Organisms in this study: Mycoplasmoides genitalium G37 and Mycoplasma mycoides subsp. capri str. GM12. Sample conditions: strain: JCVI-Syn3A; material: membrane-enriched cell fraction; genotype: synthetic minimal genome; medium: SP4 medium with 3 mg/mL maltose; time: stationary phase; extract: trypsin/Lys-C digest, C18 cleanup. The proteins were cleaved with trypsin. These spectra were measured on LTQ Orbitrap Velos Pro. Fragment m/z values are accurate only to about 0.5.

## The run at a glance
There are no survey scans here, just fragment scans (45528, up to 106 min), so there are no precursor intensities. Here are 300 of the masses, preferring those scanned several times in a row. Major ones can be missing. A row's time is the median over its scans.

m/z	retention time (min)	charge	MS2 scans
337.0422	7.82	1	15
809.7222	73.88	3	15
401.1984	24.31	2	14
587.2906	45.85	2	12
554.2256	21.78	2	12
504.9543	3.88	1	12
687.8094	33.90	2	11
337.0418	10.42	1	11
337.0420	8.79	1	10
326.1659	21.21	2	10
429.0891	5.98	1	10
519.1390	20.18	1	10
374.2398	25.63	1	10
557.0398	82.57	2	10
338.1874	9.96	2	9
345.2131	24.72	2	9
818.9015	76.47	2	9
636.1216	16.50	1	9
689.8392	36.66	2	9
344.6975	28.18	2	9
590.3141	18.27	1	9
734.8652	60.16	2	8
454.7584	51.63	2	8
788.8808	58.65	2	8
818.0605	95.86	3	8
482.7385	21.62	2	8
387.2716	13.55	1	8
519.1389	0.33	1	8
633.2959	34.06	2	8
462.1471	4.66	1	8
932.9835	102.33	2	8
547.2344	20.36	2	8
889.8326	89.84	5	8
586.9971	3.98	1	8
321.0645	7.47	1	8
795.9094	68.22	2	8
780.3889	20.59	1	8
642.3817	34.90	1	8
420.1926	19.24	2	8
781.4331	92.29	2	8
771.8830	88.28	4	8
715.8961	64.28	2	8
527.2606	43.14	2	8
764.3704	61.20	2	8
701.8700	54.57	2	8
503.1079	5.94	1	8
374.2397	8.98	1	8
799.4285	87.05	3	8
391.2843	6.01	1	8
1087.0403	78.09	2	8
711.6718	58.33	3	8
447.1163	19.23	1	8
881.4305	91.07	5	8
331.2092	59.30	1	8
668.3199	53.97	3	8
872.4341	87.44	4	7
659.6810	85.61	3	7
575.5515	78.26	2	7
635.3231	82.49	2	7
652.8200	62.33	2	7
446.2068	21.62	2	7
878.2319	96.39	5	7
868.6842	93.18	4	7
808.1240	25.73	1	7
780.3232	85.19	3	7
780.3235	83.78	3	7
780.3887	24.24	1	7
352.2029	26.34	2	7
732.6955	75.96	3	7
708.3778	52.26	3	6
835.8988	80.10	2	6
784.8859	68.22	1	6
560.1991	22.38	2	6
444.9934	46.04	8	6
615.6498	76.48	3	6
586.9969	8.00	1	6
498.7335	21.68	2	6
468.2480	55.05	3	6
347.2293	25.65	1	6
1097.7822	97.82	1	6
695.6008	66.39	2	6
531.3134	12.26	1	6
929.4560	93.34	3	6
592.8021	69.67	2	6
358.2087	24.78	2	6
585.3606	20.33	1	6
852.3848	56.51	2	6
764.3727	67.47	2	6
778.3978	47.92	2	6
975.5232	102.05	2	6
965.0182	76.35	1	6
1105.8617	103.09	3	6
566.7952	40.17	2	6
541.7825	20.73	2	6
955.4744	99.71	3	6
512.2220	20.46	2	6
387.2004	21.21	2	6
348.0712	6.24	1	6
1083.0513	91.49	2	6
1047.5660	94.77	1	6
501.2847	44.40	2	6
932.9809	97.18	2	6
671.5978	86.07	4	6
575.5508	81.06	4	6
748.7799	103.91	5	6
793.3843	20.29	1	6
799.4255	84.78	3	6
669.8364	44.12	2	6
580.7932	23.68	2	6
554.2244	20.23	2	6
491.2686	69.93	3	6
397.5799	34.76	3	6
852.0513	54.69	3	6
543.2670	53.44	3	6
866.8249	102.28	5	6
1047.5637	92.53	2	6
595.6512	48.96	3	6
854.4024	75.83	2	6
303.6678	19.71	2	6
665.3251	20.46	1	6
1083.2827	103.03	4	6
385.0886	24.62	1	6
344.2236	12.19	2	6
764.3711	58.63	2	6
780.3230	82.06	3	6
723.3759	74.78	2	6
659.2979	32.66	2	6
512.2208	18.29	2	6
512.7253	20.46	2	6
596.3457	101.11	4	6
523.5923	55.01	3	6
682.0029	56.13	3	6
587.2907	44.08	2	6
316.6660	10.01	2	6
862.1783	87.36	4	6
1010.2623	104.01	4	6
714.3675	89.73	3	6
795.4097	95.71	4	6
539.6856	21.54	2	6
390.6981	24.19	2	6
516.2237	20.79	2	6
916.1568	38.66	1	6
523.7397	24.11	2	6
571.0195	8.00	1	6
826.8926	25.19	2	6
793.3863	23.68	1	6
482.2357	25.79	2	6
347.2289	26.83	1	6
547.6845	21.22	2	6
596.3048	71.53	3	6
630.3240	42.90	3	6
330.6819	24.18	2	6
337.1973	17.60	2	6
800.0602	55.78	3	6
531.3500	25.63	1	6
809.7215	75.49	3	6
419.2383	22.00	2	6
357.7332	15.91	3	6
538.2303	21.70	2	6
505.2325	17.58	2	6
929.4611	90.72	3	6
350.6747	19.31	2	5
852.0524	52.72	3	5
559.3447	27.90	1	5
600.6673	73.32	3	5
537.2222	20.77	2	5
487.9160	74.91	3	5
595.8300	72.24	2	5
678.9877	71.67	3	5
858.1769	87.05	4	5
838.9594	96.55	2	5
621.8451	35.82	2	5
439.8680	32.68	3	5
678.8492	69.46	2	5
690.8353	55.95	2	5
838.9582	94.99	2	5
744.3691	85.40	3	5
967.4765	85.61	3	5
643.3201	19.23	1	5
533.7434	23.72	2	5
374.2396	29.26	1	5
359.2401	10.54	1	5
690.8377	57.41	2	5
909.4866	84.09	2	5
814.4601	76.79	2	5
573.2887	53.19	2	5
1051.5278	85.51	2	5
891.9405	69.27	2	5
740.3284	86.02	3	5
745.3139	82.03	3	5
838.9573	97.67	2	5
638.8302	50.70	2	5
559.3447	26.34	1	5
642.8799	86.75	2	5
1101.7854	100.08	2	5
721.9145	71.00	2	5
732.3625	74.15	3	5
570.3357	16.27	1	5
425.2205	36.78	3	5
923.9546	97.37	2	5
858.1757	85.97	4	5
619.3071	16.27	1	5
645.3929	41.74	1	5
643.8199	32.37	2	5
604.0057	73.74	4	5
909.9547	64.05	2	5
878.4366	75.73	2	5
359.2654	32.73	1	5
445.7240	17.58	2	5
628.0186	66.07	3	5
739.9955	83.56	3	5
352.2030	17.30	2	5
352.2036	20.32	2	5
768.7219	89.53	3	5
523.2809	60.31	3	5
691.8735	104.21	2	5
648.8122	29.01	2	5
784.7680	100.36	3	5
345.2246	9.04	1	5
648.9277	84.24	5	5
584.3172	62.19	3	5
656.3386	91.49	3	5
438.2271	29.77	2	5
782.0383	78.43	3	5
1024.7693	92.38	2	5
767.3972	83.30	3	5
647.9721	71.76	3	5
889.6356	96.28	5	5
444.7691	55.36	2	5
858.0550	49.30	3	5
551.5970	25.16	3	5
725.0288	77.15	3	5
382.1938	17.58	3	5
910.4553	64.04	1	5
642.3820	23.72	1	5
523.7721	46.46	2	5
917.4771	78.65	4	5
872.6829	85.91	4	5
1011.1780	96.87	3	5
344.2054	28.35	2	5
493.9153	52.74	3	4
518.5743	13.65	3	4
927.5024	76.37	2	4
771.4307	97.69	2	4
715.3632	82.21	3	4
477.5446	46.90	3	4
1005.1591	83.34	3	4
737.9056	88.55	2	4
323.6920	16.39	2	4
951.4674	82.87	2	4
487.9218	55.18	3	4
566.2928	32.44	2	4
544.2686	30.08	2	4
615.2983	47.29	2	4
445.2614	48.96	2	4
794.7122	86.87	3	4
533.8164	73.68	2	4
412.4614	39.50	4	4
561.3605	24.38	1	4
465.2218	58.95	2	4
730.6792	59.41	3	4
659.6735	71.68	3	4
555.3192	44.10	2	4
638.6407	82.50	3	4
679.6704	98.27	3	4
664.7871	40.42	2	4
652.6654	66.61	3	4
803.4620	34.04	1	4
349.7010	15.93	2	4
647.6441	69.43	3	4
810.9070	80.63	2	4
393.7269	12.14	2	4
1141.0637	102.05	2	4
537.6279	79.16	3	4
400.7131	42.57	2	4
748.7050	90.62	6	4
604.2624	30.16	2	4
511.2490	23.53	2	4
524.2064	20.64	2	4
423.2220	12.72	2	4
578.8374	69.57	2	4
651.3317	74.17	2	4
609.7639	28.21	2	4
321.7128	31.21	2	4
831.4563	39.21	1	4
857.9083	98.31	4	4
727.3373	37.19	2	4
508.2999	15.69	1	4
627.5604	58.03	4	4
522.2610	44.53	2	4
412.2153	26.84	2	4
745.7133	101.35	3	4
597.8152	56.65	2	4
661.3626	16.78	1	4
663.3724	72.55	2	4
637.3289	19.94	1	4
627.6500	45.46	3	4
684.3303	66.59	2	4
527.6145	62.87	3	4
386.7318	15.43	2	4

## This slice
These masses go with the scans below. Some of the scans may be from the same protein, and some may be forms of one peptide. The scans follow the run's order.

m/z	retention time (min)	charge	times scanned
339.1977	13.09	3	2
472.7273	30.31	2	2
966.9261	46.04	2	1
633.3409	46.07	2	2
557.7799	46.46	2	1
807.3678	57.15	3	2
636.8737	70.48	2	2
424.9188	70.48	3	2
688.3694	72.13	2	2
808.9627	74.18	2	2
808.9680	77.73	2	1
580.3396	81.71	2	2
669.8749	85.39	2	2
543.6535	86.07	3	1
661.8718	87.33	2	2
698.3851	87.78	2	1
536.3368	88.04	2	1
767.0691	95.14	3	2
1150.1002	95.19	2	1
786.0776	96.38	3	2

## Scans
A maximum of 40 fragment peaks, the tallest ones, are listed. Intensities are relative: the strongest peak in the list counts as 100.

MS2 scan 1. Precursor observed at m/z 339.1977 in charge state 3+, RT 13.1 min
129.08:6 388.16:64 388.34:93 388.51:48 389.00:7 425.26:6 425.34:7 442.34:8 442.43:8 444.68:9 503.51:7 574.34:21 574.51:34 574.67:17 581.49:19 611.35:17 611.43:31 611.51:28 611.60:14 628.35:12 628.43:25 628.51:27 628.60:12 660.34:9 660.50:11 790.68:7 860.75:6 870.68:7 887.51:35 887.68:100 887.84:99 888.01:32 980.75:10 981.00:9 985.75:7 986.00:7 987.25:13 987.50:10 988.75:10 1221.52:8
Interpretation: KPSEADIKK
How sure: very strong
Protein: Uncharacterized protein (TS59_0409, A0AAE2JTR3, Mycoplasma mycoides)
Fragment assignments:
388.34 → y3+
425.34 → b4-NH3+
442.34 → b4+
444.68 → y8++
503.51 → y4+
574.51 → y5+
628.51 → b6+
790.68 → y7+
870.68 → y8-NH3+
887.68 → y8+

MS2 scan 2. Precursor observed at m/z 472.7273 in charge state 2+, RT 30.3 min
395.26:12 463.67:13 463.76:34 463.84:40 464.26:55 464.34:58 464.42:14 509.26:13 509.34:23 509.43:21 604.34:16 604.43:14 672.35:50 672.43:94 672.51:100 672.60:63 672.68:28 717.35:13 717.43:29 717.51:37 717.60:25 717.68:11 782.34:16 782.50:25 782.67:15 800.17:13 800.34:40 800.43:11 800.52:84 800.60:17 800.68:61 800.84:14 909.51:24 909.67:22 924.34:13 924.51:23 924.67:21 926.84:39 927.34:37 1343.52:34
Interpretation: SGQYNTFK
How sure: strong
Protein: EDD, DegV family domain protein (TS59_0754, A0AAE2EIR6, Mycoplasma mycoides)
Fragment assignments:
395.26 → y3+
463.84 → p-H2O++
509.34 → y4+
672.51 → y5+
782.50 → y6-H2O+
800.52 → y6+

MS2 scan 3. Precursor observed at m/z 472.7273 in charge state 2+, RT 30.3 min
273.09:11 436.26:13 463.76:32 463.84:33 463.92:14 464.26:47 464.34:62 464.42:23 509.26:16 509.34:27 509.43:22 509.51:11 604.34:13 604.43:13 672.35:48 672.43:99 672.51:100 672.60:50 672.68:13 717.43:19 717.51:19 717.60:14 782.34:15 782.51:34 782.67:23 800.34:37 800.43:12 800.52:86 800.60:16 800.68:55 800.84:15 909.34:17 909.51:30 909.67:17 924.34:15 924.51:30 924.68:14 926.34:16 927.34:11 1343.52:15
Same precursor as scan 2 and at about the same time. Shared peaks include scan 2's y4+, y5+ and y6+.
Interpretation: SGQYNTFK
How sure: moderate
Protein: EDD, DegV family domain protein (TS59_0754, A0AAE2EIR6, Mycoplasma mycoides), if the peptide is right
Fragment assignments:
273.09 → b3+
436.26 → b4+
463.84 → p-H2O++
509.34 → y4+
672.51 → y5+
800.52 → y6+

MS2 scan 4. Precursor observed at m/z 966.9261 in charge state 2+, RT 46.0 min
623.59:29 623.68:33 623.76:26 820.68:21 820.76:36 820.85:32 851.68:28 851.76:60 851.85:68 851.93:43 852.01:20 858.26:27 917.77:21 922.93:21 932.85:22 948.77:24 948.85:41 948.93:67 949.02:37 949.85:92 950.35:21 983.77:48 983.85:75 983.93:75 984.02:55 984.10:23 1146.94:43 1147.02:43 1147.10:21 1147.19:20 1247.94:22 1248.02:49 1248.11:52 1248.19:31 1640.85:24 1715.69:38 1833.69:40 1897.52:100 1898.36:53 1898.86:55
Interpretation: VTQDNQTYYDDENLSK
How sure: moderate
Protein: EDD, DegV family domain protein (TS59_0754, A0AAE2EIR6, Mycoplasma mycoides), if the peptide is right
Fragment assignments:
820.76 → y7+
858.26 → y14-H2O++
917.77 → y15++
932.85 → b8-H2O+
983.85 → y8+
1146.94 → y9+
1248.02 → y10+

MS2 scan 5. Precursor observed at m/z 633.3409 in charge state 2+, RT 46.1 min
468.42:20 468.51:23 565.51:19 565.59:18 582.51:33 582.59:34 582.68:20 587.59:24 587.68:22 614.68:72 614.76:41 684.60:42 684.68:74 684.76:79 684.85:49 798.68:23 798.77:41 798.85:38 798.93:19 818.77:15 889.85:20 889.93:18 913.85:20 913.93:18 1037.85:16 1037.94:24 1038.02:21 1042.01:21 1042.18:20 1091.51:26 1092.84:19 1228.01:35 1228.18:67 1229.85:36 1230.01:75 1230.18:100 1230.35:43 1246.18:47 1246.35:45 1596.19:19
Interpretation: [Gln->pyro-Glu]-QLKDNPPITEK
How sure: strong
Protein: Uncharacterized protein (TS59_0409, A0AAE2JTR3, Mycoplasma mycoides)
Fragment assignments:
468.51 → b4+
565.51 → b5-NH3+
582.59 → b5+
587.59 → y5+
684.76 → y6+
798.77 → y7+
889.85 → b8+
913.85 → y8+
1042.01 → y9+

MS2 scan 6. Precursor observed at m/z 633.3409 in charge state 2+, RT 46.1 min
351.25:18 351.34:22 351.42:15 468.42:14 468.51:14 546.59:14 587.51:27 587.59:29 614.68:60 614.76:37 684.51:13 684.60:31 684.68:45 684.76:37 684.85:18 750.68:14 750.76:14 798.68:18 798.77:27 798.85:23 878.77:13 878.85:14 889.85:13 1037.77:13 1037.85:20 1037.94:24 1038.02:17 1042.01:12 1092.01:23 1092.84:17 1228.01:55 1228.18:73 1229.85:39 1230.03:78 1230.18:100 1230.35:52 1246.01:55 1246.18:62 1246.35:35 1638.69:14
Same precursor as scan 5 and at about the same time. Shared peaks include scan 5's b4+, b8+, y5+, y6+, y7+ and y9+.
Interpretation: [Gln->pyro-Glu]-QLKDNPPITEK
How sure: strong
Protein: Uncharacterized protein (TS59_0409, A0AAE2JTR3, Mycoplasma mycoides)
Fragment assignments:
468.42 → b4+
587.59 → y5+
684.68 → y6+
798.77 → y7+
889.85 → b8+
1042.01 → y9+

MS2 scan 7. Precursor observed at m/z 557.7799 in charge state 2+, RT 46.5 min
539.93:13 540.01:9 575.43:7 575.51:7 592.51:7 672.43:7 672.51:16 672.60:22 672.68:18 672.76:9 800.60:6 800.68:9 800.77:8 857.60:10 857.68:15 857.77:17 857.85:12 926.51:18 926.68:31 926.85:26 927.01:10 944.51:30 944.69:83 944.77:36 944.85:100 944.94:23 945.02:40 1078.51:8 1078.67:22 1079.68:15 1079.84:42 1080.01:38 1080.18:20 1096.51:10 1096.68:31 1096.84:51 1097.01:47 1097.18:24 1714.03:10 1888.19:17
Interpretation: GLSGQYNTFK
How sure: strong
Protein: EDD, DegV family domain protein (TS59_0754, A0AAE2EIR6, Mycoplasma mycoides)
Fragment assignments:
672.60 → y5+
800.68 → y6+
857.77 → y7+
926.85 → y8-H2O+
944.85 → y8+

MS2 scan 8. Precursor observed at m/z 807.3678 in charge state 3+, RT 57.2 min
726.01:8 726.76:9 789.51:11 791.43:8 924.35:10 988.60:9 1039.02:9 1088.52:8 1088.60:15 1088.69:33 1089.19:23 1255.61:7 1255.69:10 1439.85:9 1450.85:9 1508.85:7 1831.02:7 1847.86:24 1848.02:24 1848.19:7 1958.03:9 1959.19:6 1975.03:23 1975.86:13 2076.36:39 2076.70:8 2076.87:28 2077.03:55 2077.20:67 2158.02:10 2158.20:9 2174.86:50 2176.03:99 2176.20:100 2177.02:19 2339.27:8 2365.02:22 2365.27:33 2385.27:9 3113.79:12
Interpretation: MIVTQDNQTYYDDENLSKDK
How sure: moderate
Protein: EDD, DegV family domain protein (TS59_0754, A0AAE2EIR6, Mycoplasma mycoides), if the peptide is right
Fragment assignments:
726.01 → y18+++
924.35 → y15++
988.60 → y16++
1039.02 → y17++
1088.69 → y18++
1831.02 → b15+
1847.86 → y15+
1958.03 → y16-H2O+
1959.19 → y16-H2O+ M+1
2077.20 → y17+
2158.02 → y18-H2O+
2176.20 → y18+
2177.02 → y18+ M+1

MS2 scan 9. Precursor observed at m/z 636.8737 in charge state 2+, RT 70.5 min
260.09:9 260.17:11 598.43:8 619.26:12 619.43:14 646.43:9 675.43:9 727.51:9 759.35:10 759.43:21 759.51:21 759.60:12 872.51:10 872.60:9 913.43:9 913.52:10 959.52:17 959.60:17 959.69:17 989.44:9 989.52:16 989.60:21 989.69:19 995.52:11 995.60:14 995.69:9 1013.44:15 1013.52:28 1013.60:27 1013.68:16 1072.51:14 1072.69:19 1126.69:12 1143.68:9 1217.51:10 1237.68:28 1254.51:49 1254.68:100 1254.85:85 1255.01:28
Interpretation: EALSLLKEEIK
How sure: strong
Protein: EDD, DegV family domain protein (TS59_0754, A0AAE2EIR6, Mycoplasma mycoides)
Fragment assignments:
260.17 → y2+
646.43 → y5+
727.51 → a7+
759.51 → y6+
872.51 → y7+
959.69 → y8+
995.60 → b9-H2O+
1013.52 → b9+
1072.69 → y9+
1126.69 → b10+
1143.68 → y10+

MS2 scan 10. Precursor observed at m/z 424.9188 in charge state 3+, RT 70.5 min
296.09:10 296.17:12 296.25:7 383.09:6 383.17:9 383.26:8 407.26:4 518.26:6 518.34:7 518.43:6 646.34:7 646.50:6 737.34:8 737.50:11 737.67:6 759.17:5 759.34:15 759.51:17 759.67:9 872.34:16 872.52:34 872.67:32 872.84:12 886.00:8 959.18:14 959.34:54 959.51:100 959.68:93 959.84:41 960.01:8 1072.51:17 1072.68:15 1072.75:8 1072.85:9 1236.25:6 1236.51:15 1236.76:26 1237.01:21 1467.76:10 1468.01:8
The same neutral mass as scan 9, at another charge and at about the same time. The peaks in common include scan 9's y5+, y6+, y7+, y8+ and y9+.
Interpretation: EALSLLKEEIK
How sure: very strong
Protein: EDD, DegV family domain protein (TS59_0754, A0AAE2EIR6, Mycoplasma mycoides)
Fragment assignments:
296.17 → b3-H2O+
383.17 → b4-H2O+
518.34 → y4+
646.34 → y5+
737.50 → b7-H2O+
759.51 → y6+
872.52 → y7+
959.51 → y8+
1072.51 → y9+

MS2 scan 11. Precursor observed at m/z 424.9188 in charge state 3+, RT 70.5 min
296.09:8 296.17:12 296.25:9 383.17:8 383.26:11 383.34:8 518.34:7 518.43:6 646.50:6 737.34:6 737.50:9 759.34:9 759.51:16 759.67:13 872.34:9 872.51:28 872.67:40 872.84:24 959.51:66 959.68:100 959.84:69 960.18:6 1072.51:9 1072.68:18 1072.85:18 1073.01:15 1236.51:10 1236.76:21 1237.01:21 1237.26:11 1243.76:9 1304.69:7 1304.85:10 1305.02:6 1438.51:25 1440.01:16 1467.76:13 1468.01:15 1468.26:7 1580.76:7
Same precursor as scan 10 and at about the same time. Recurring here: scan 10's y4+, y5+, y6+, y7+, y8+ and y9+.
Interpretation: EALSLLKEEIK
How sure: very strong
Protein: EDD, DegV family domain protein (TS59_0754, A0AAE2EIR6, Mycoplasma mycoides)
Fragment assignments:
296.17 → b3-H2O+
383.26 → b4-H2O+
518.34 → y4+
646.50 → y5+
737.50 → b7-H2O+
759.51 → y6+
872.67 → y7+
959.68 → y8+
1072.85 → y9+

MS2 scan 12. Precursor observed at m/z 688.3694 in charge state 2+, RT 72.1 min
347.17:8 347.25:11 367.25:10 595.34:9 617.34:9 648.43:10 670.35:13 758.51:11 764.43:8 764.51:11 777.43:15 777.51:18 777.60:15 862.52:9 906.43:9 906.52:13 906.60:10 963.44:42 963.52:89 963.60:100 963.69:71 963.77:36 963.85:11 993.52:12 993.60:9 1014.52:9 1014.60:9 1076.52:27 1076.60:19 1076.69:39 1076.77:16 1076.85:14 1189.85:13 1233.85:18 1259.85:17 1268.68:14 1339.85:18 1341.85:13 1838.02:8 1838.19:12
Interpretation: EGLIGEESTILSK
How sure: very strong
Protein: L-cystine uptake protein TcyP (TS59_1134, A0AAE2EIH7, Mycoplasma mycoides)
Fragment assignments:
347.25 → y3+
595.34 → y11++
648.43 → y6+
777.51 → y7+
906.52 → y8+
963.60 → y9+
1076.69 → y10+
1189.85 → y11+

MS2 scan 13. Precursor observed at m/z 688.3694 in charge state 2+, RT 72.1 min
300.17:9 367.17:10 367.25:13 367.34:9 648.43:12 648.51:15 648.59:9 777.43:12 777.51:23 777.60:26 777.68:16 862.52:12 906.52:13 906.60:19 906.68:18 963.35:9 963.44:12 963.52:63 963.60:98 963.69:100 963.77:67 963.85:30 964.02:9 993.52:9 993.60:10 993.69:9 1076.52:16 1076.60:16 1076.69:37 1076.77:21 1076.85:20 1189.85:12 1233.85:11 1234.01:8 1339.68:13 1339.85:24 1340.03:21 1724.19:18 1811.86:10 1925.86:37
Same precursor as scan 12 and at about the same time. Shared peaks include scan 12's y6+, y7+, y8+, y9+, y10+ and y11+.
Interpretation: EGLIGEESTILSK
How sure: strong
Protein: L-cystine uptake protein TcyP (TS59_1134, A0AAE2EIH7, Mycoplasma mycoides)
Fragment assignments:
300.17 → b3+
648.51 → y6+
777.60 → y7+
906.60 → y8+
963.69 → y9+
1076.69 → y10+
1189.85 → y11+

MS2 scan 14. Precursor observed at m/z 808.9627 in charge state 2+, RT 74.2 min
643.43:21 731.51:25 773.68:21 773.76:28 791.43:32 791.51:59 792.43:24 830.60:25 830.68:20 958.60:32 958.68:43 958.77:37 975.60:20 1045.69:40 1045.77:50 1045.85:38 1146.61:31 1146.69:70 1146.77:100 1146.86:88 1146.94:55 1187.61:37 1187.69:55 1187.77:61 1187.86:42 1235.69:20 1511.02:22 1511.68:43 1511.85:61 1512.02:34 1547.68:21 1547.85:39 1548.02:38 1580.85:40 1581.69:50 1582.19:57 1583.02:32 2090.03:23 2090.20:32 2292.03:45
Interpretation: TGVNVTSGAVVTTIVAK
How sure: strong
Protein: L-cystine uptake protein TcyP (TS59_1134, A0AAE2EIH7, Mycoplasma mycoides)
Fragment assignments:
731.51 → y7+
830.60 → y8+
958.68 → y10+
1045.77 → y11+
1146.77 → y12+
1187.77 → b13+

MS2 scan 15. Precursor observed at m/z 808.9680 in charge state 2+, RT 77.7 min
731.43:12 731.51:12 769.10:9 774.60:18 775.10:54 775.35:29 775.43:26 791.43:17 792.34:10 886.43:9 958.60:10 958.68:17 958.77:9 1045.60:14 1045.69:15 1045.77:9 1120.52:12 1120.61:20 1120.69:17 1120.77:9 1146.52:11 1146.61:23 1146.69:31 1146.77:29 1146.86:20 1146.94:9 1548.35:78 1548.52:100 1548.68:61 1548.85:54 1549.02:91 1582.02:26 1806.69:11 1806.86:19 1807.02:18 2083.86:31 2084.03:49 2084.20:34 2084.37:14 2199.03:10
Same precursor as scan 14, but 4 min later. The peaks in common include scan 14's y7+, y10+, y11+ and y12+.
Interpretation: TGVNVTSGAVVTTIVAK
How sure: strong
Protein: L-cystine uptake protein TcyP (TS59_1134, A0AAE2EIH7, Mycoplasma mycoides)
Fragment assignments:
731.51 → y7+
886.43 → b10+
958.68 → y10+
1045.69 → y11+
1146.69 → y12+

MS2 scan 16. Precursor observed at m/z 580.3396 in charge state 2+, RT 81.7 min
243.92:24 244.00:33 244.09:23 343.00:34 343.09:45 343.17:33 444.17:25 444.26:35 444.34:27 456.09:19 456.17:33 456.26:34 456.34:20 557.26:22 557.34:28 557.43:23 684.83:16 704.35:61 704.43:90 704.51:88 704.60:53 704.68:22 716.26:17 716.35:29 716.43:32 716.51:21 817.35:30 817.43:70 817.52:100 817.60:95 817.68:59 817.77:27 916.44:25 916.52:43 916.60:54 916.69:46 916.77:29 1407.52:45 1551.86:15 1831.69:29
Interpretation: DQVIFLPISK
How sure: very strong
Protein: EDD, DegV family domain protein (TS59_0754, A0AAE2EIR6, Mycoplasma mycoides)
Fragment assignments:
244.00 → b2+
343.09 → b3+
444.26 → y4+
456.26 → b4+
557.34 → y5+
704.43 → y6+
716.43 → b6+
817.52 → y7+
916.60 → y8+

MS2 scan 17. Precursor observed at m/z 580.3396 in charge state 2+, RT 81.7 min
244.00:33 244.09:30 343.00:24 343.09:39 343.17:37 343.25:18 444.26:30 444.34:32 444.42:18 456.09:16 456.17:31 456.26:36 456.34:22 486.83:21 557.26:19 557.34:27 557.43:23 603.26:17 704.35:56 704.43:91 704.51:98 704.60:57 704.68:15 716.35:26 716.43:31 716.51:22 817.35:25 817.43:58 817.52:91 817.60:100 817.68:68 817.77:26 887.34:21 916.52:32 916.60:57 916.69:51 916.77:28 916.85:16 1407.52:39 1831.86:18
The same precursor as scan 16 and at about the same time. Shared peaks include scan 16's b3+, b4+, b6+, y4+, y5+, y6+, y7+ and y8+.
Interpretation: DQVIFLPISK
How sure: very strong
Protein: EDD, DegV family domain protein (TS59_0754, A0AAE2EIR6, Mycoplasma mycoides)
Fragment assignments:
244.00 → b2+
343.09 → b3+
444.34 → y4+
456.26 → b4+
557.34 → y5+
603.26 → b5+
704.51 → y6+
716.43 → b6+
817.60 → y7+
916.60 → y8+

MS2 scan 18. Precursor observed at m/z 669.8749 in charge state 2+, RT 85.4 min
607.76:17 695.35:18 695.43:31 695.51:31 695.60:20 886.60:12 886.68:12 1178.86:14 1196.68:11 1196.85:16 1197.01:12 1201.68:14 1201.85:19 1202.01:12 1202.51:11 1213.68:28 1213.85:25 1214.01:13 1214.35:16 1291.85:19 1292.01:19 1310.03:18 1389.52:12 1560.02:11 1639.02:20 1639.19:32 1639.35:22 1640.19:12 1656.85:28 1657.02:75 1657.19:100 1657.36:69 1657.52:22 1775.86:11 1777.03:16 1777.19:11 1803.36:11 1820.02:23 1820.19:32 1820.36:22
Interpretation: FYNLLNSQVLK
How sure: weak
Protein: EDD, DegV family domain protein (TS59_0754, A0AAE2EIR6, Mycoplasma mycoides), if the peptide is right
Fragment assignments: -

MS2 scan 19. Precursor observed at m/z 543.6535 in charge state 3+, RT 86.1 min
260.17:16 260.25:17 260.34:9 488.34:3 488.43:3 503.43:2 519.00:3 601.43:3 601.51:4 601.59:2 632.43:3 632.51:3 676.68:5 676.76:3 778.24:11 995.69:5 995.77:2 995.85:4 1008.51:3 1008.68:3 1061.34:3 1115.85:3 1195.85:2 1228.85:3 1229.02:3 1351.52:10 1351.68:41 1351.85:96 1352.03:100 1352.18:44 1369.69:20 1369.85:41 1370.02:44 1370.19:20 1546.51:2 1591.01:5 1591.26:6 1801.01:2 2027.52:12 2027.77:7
Relative to scan 9, this peptide measures about 356.21 Da heavier. The peaks in common include scan 9's y2+. Shifted by that mass: scan 9's b9+ to 1370.02 (b12+ here), y6+ to 1115.85 (y9+ here), y7+ to 1229.02 (y10+ here).
Interpretation: EALSLLKEEIKDLK
How sure: strong
Protein: EDD, DegV family domain protein (TS59_0754, A0AAE2EIR6, Mycoplasma mycoides)
Fragment assignments:
260.25 → y2+
503.43 → y4+
676.68 → b12-H2O++
995.69 → b9-H2O+
1115.85 → y9+
1229.02 → y10+
1351.85 → b12-H2O+
1370.02 → b12+

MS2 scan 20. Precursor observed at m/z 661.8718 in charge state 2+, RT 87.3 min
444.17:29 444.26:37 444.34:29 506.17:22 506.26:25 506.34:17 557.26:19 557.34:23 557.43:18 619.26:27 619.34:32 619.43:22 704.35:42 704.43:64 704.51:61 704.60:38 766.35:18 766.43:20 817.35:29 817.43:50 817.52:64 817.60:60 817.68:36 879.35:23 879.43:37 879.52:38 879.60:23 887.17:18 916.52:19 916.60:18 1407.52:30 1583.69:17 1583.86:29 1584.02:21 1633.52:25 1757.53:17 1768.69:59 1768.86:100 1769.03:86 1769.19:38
Against scan 16, this peptide measures about 163.06 Da heavier. The peaks in common include that scan's y4+, y5+, y6+, y7+ and y8+. Moved by the same mass: that scan's b3+ to 506.26 (b4+ here), b4+ to 619.34 (b5+ here), b6+ to 879.52 (b7+ here).
Interpretation: YDQVIFLPISK
How sure: very strong
Protein: EDD, DegV family domain protein (TS59_0754, A0AAE2EIR6, Mycoplasma mycoides)
Fragment assignments:
444.26 → y4+
506.26 → b4+
557.34 → y5+
619.34 → b5+
704.43 → y6+
766.43 → b6+
817.52 → y7+
879.52 → b7+
916.52 → y8+

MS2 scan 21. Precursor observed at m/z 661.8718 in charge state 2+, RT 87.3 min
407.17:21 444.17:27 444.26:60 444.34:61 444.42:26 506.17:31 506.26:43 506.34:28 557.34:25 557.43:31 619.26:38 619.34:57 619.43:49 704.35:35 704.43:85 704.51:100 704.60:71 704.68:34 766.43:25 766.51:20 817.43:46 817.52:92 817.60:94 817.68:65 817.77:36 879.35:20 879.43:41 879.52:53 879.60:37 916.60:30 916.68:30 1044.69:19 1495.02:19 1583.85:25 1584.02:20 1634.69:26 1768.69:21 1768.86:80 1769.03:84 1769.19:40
Same precursor as scan 20 and at about the same time. Shared peaks include that scan's b5+, b6+, b7+, y4+, y5+, y6+, y7+ and y8+.
Interpretation: YDQVIFLPISK
How sure: very strong
Protein: EDD, DegV family domain protein (TS59_0754, A0AAE2EIR6, Mycoplasma mycoides)
Fragment assignments:
407.17 → b3+
444.34 → y4+
506.26 → b4+
557.43 → y5+
619.34 → b5+
704.51 → y6+
766.43 → b6+
817.60 → y7+
879.52 → b7+
916.60 → y8+
1044.69 → y9+

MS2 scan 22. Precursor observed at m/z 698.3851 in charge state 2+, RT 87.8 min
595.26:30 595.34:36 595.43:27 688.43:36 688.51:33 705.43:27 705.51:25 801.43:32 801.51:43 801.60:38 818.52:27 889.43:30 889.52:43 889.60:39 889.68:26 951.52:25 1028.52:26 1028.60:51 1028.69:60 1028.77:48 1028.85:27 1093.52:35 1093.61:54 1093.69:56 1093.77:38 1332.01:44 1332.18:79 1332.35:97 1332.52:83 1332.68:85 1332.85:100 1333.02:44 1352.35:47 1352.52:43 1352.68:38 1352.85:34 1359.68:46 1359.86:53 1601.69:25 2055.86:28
Interpretation: [Carbamidomethyl]-FYNLLNSQVLK
How sure: very weak
Protein: EDD, DegV family domain protein (TS59_0754, A0AAE2EIR6, Mycoplasma mycoides), if the peptide is right
Fragment assignments:
595.34 → b4+
688.43 → y6+
801.51 → y7+
1028.69 → y9+

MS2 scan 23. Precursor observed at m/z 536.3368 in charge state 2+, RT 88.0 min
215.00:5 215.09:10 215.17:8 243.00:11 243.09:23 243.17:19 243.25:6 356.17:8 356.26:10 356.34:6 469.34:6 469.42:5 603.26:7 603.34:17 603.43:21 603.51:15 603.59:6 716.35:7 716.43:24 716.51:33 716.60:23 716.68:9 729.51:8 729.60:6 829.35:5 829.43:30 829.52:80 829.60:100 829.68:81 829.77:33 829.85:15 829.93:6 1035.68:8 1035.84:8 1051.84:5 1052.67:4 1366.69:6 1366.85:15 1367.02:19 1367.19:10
Interpretation: LELIETIIK
How sure: moderate
Protein: EDD, DegV family domain protein (TS59_0754, A0AAE2EIR6, Mycoplasma mycoides), if the peptide is right
Fragment assignments:
215.09 → a2+
243.09 → b2+
356.26 → b3+
469.34 → b4+
603.43 → y5+
716.51 → y6+
829.60 → y7+

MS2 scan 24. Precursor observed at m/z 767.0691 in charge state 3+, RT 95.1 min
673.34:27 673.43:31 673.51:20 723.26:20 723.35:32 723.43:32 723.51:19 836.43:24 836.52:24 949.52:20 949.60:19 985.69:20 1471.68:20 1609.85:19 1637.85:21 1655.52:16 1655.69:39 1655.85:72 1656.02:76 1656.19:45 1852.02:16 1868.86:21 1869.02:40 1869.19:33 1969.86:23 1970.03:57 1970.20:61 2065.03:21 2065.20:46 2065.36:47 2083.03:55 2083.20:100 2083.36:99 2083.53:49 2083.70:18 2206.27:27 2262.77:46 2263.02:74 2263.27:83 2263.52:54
Interpretation: SELTNVIASHTGTDTVALVGWK
How sure: strong
Protein: EDD, DegV family domain protein (TS59_0754, A0AAE2EIR6, Mycoplasma mycoides)
Fragment assignments:
673.43 → y6+
985.69 → y19++
1471.68 → y14+
1609.85 → b16-NH3+
1637.85 → y16-H2O+
1656.02 → y16+
1852.02 → y18-NH3+
1869.02 → y18+
1970.20 → y19+
2083.20 → y20+

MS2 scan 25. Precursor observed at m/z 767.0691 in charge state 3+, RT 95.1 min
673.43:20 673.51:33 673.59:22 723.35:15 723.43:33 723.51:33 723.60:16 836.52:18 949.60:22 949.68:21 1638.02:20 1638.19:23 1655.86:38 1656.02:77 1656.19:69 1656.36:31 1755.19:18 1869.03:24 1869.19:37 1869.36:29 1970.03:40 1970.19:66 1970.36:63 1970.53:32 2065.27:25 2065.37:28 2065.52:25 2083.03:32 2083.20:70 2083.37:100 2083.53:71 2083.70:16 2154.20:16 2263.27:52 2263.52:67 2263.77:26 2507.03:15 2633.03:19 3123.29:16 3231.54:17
Same precursor as scan 24 and at about the same time. The peaks in common include scan 24's y6+, y16+, y18+, y19+ and y20+.
Interpretation: SELTNVIASHTGTDTVALVGWK
How sure: strong
Protein: EDD, DegV family domain protein (TS59_0754, A0AAE2EIR6, Mycoplasma mycoides)
Fragment assignments:
673.51 → y6+
1638.02 → y16-H2O+
1656.02 → y16+
1755.19 → y17+
1869.19 → y18+
1970.19 → y19+
2065.37 → y20-H2O+
2083.37 → y20+

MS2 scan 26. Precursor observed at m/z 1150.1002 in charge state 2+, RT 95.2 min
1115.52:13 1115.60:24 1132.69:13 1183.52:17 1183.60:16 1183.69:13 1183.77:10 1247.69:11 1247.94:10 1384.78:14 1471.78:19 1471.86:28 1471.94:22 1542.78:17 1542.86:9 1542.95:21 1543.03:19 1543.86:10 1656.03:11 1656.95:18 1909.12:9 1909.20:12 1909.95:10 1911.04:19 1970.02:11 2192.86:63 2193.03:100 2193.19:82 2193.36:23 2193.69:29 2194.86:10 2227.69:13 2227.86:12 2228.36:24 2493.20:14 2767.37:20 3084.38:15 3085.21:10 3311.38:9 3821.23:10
The same neutral mass as scan 24, in a different charge state and at about the same time. Shared peaks include scan 24's y14+, y16+ and y19+.
Interpretation: SELTNVIASHTGTDTVALVGWK
How sure: strong
Protein: EDD, DegV family domain protein (TS59_0754, A0AAE2EIR6, Mycoplasma mycoides)
Fragment assignments:
1247.69 → y12+
1384.78 → y13+
1471.86 → y14+
1542.95 → y15+
1656.03 → y16+
1970.02 → y19+

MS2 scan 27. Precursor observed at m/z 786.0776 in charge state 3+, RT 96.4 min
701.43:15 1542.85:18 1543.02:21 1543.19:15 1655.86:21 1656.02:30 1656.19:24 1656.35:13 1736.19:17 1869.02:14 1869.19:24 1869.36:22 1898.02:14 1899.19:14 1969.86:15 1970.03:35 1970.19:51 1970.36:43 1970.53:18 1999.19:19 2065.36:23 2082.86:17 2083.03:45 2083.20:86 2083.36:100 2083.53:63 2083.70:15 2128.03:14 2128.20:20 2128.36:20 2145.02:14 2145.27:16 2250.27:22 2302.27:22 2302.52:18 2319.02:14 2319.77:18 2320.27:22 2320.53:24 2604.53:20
Interpretation: none found

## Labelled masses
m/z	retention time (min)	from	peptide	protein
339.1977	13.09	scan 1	KPSEADIKK	Uncharacterized protein (A0AAE2JTR3)
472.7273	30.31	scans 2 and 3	SGQYNTFK	EDD, DegV family domain protein (A0AAE2EIR6)
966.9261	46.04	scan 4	VTQDNQTYYDDENLSK (uncertain)	EDD, DegV family domain protein (A0AAE2EIR6), if the peptide is right
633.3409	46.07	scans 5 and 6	[Gln->pyro-Glu]-QLKDNPPITEK	Uncharacterized protein (A0AAE2JTR3)
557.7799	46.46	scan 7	GLSGQYNTFK	EDD, DegV family domain protein (A0AAE2EIR6)
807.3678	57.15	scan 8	MIVTQDNQTYYDDENLSKDK (uncertain)	EDD, DegV family domain protein (A0AAE2EIR6), if the peptide is right
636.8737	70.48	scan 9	EALSLLKEEIK	EDD, DegV family domain protein (A0AAE2EIR6)
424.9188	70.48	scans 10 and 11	EALSLLKEEIK	EDD, DegV family domain protein (A0AAE2EIR6)
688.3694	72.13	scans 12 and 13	EGLIGEESTILSK	L-cystine uptake protein TcyP (A0AAE2EIH7)
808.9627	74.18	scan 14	TGVNVTSGAVVTTIVAK	L-cystine uptake protein TcyP (A0AAE2EIH7)
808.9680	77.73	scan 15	TGVNVTSGAVVTTIVAK	L-cystine uptake protein TcyP (A0AAE2EIH7)
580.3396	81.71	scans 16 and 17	DQVIFLPISK	EDD, DegV family domain protein (A0AAE2EIR6)
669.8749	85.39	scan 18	FYNLLNSQVLK (only a guess)	EDD, DegV family domain protein (A0AAE2EIR6), if the peptide is right
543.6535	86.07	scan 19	EALSLLKEEIKDLK	EDD, DegV family domain protein (A0AAE2EIR6)
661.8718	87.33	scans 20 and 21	YDQVIFLPISK	EDD, DegV family domain protein (A0AAE2EIR6)
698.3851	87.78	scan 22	[Carbamidomethyl]-FYNLLNSQVLK (only a guess)	EDD, DegV family domain protein (A0AAE2EIR6), if the peptide is right
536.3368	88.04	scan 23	LELIETIIK (uncertain)	EDD, DegV family domain protein (A0AAE2EIR6), if the peptide is right
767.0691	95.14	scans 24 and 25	SELTNVIASHTGTDTVALVGWK	EDD, DegV family domain protein (A0AAE2EIR6)
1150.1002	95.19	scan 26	SELTNVIASHTGTDTVALVGWK	EDD, DegV family domain protein (A0AAE2EIR6)
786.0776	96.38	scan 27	unknown	-

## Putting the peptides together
- Scans 1, 5 and 6: 2 peptides of Uncharacterized protein (TS59_0409, A0AAE2JTR3, Mycoplasma mycoides). These scans cover residues 42-52 and 64-72 of its 81 residues.
- Scans 2, 7, 9, 10, 11, 16, 17, 19, 20, 21, 24, 25 and 26: 7 peptides of EDD, DegV family domain protein (TS59_0754, A0AAE2EIR6, Mycoplasma mycoides). These scans cover residues 80-100, 212-225 and 257-278 of its 279 residues. Scans 3, 4, 8, 18, 22 and 23 may belong here too.
- Scans 12, 13, 14 and 15: 2 peptides of L-cystine uptake protein TcyP (TS59_1134, A0AAE2EIH7, Mycoplasma mycoides). These scans cover residues 464-480 and 482-494 of its 524 residues.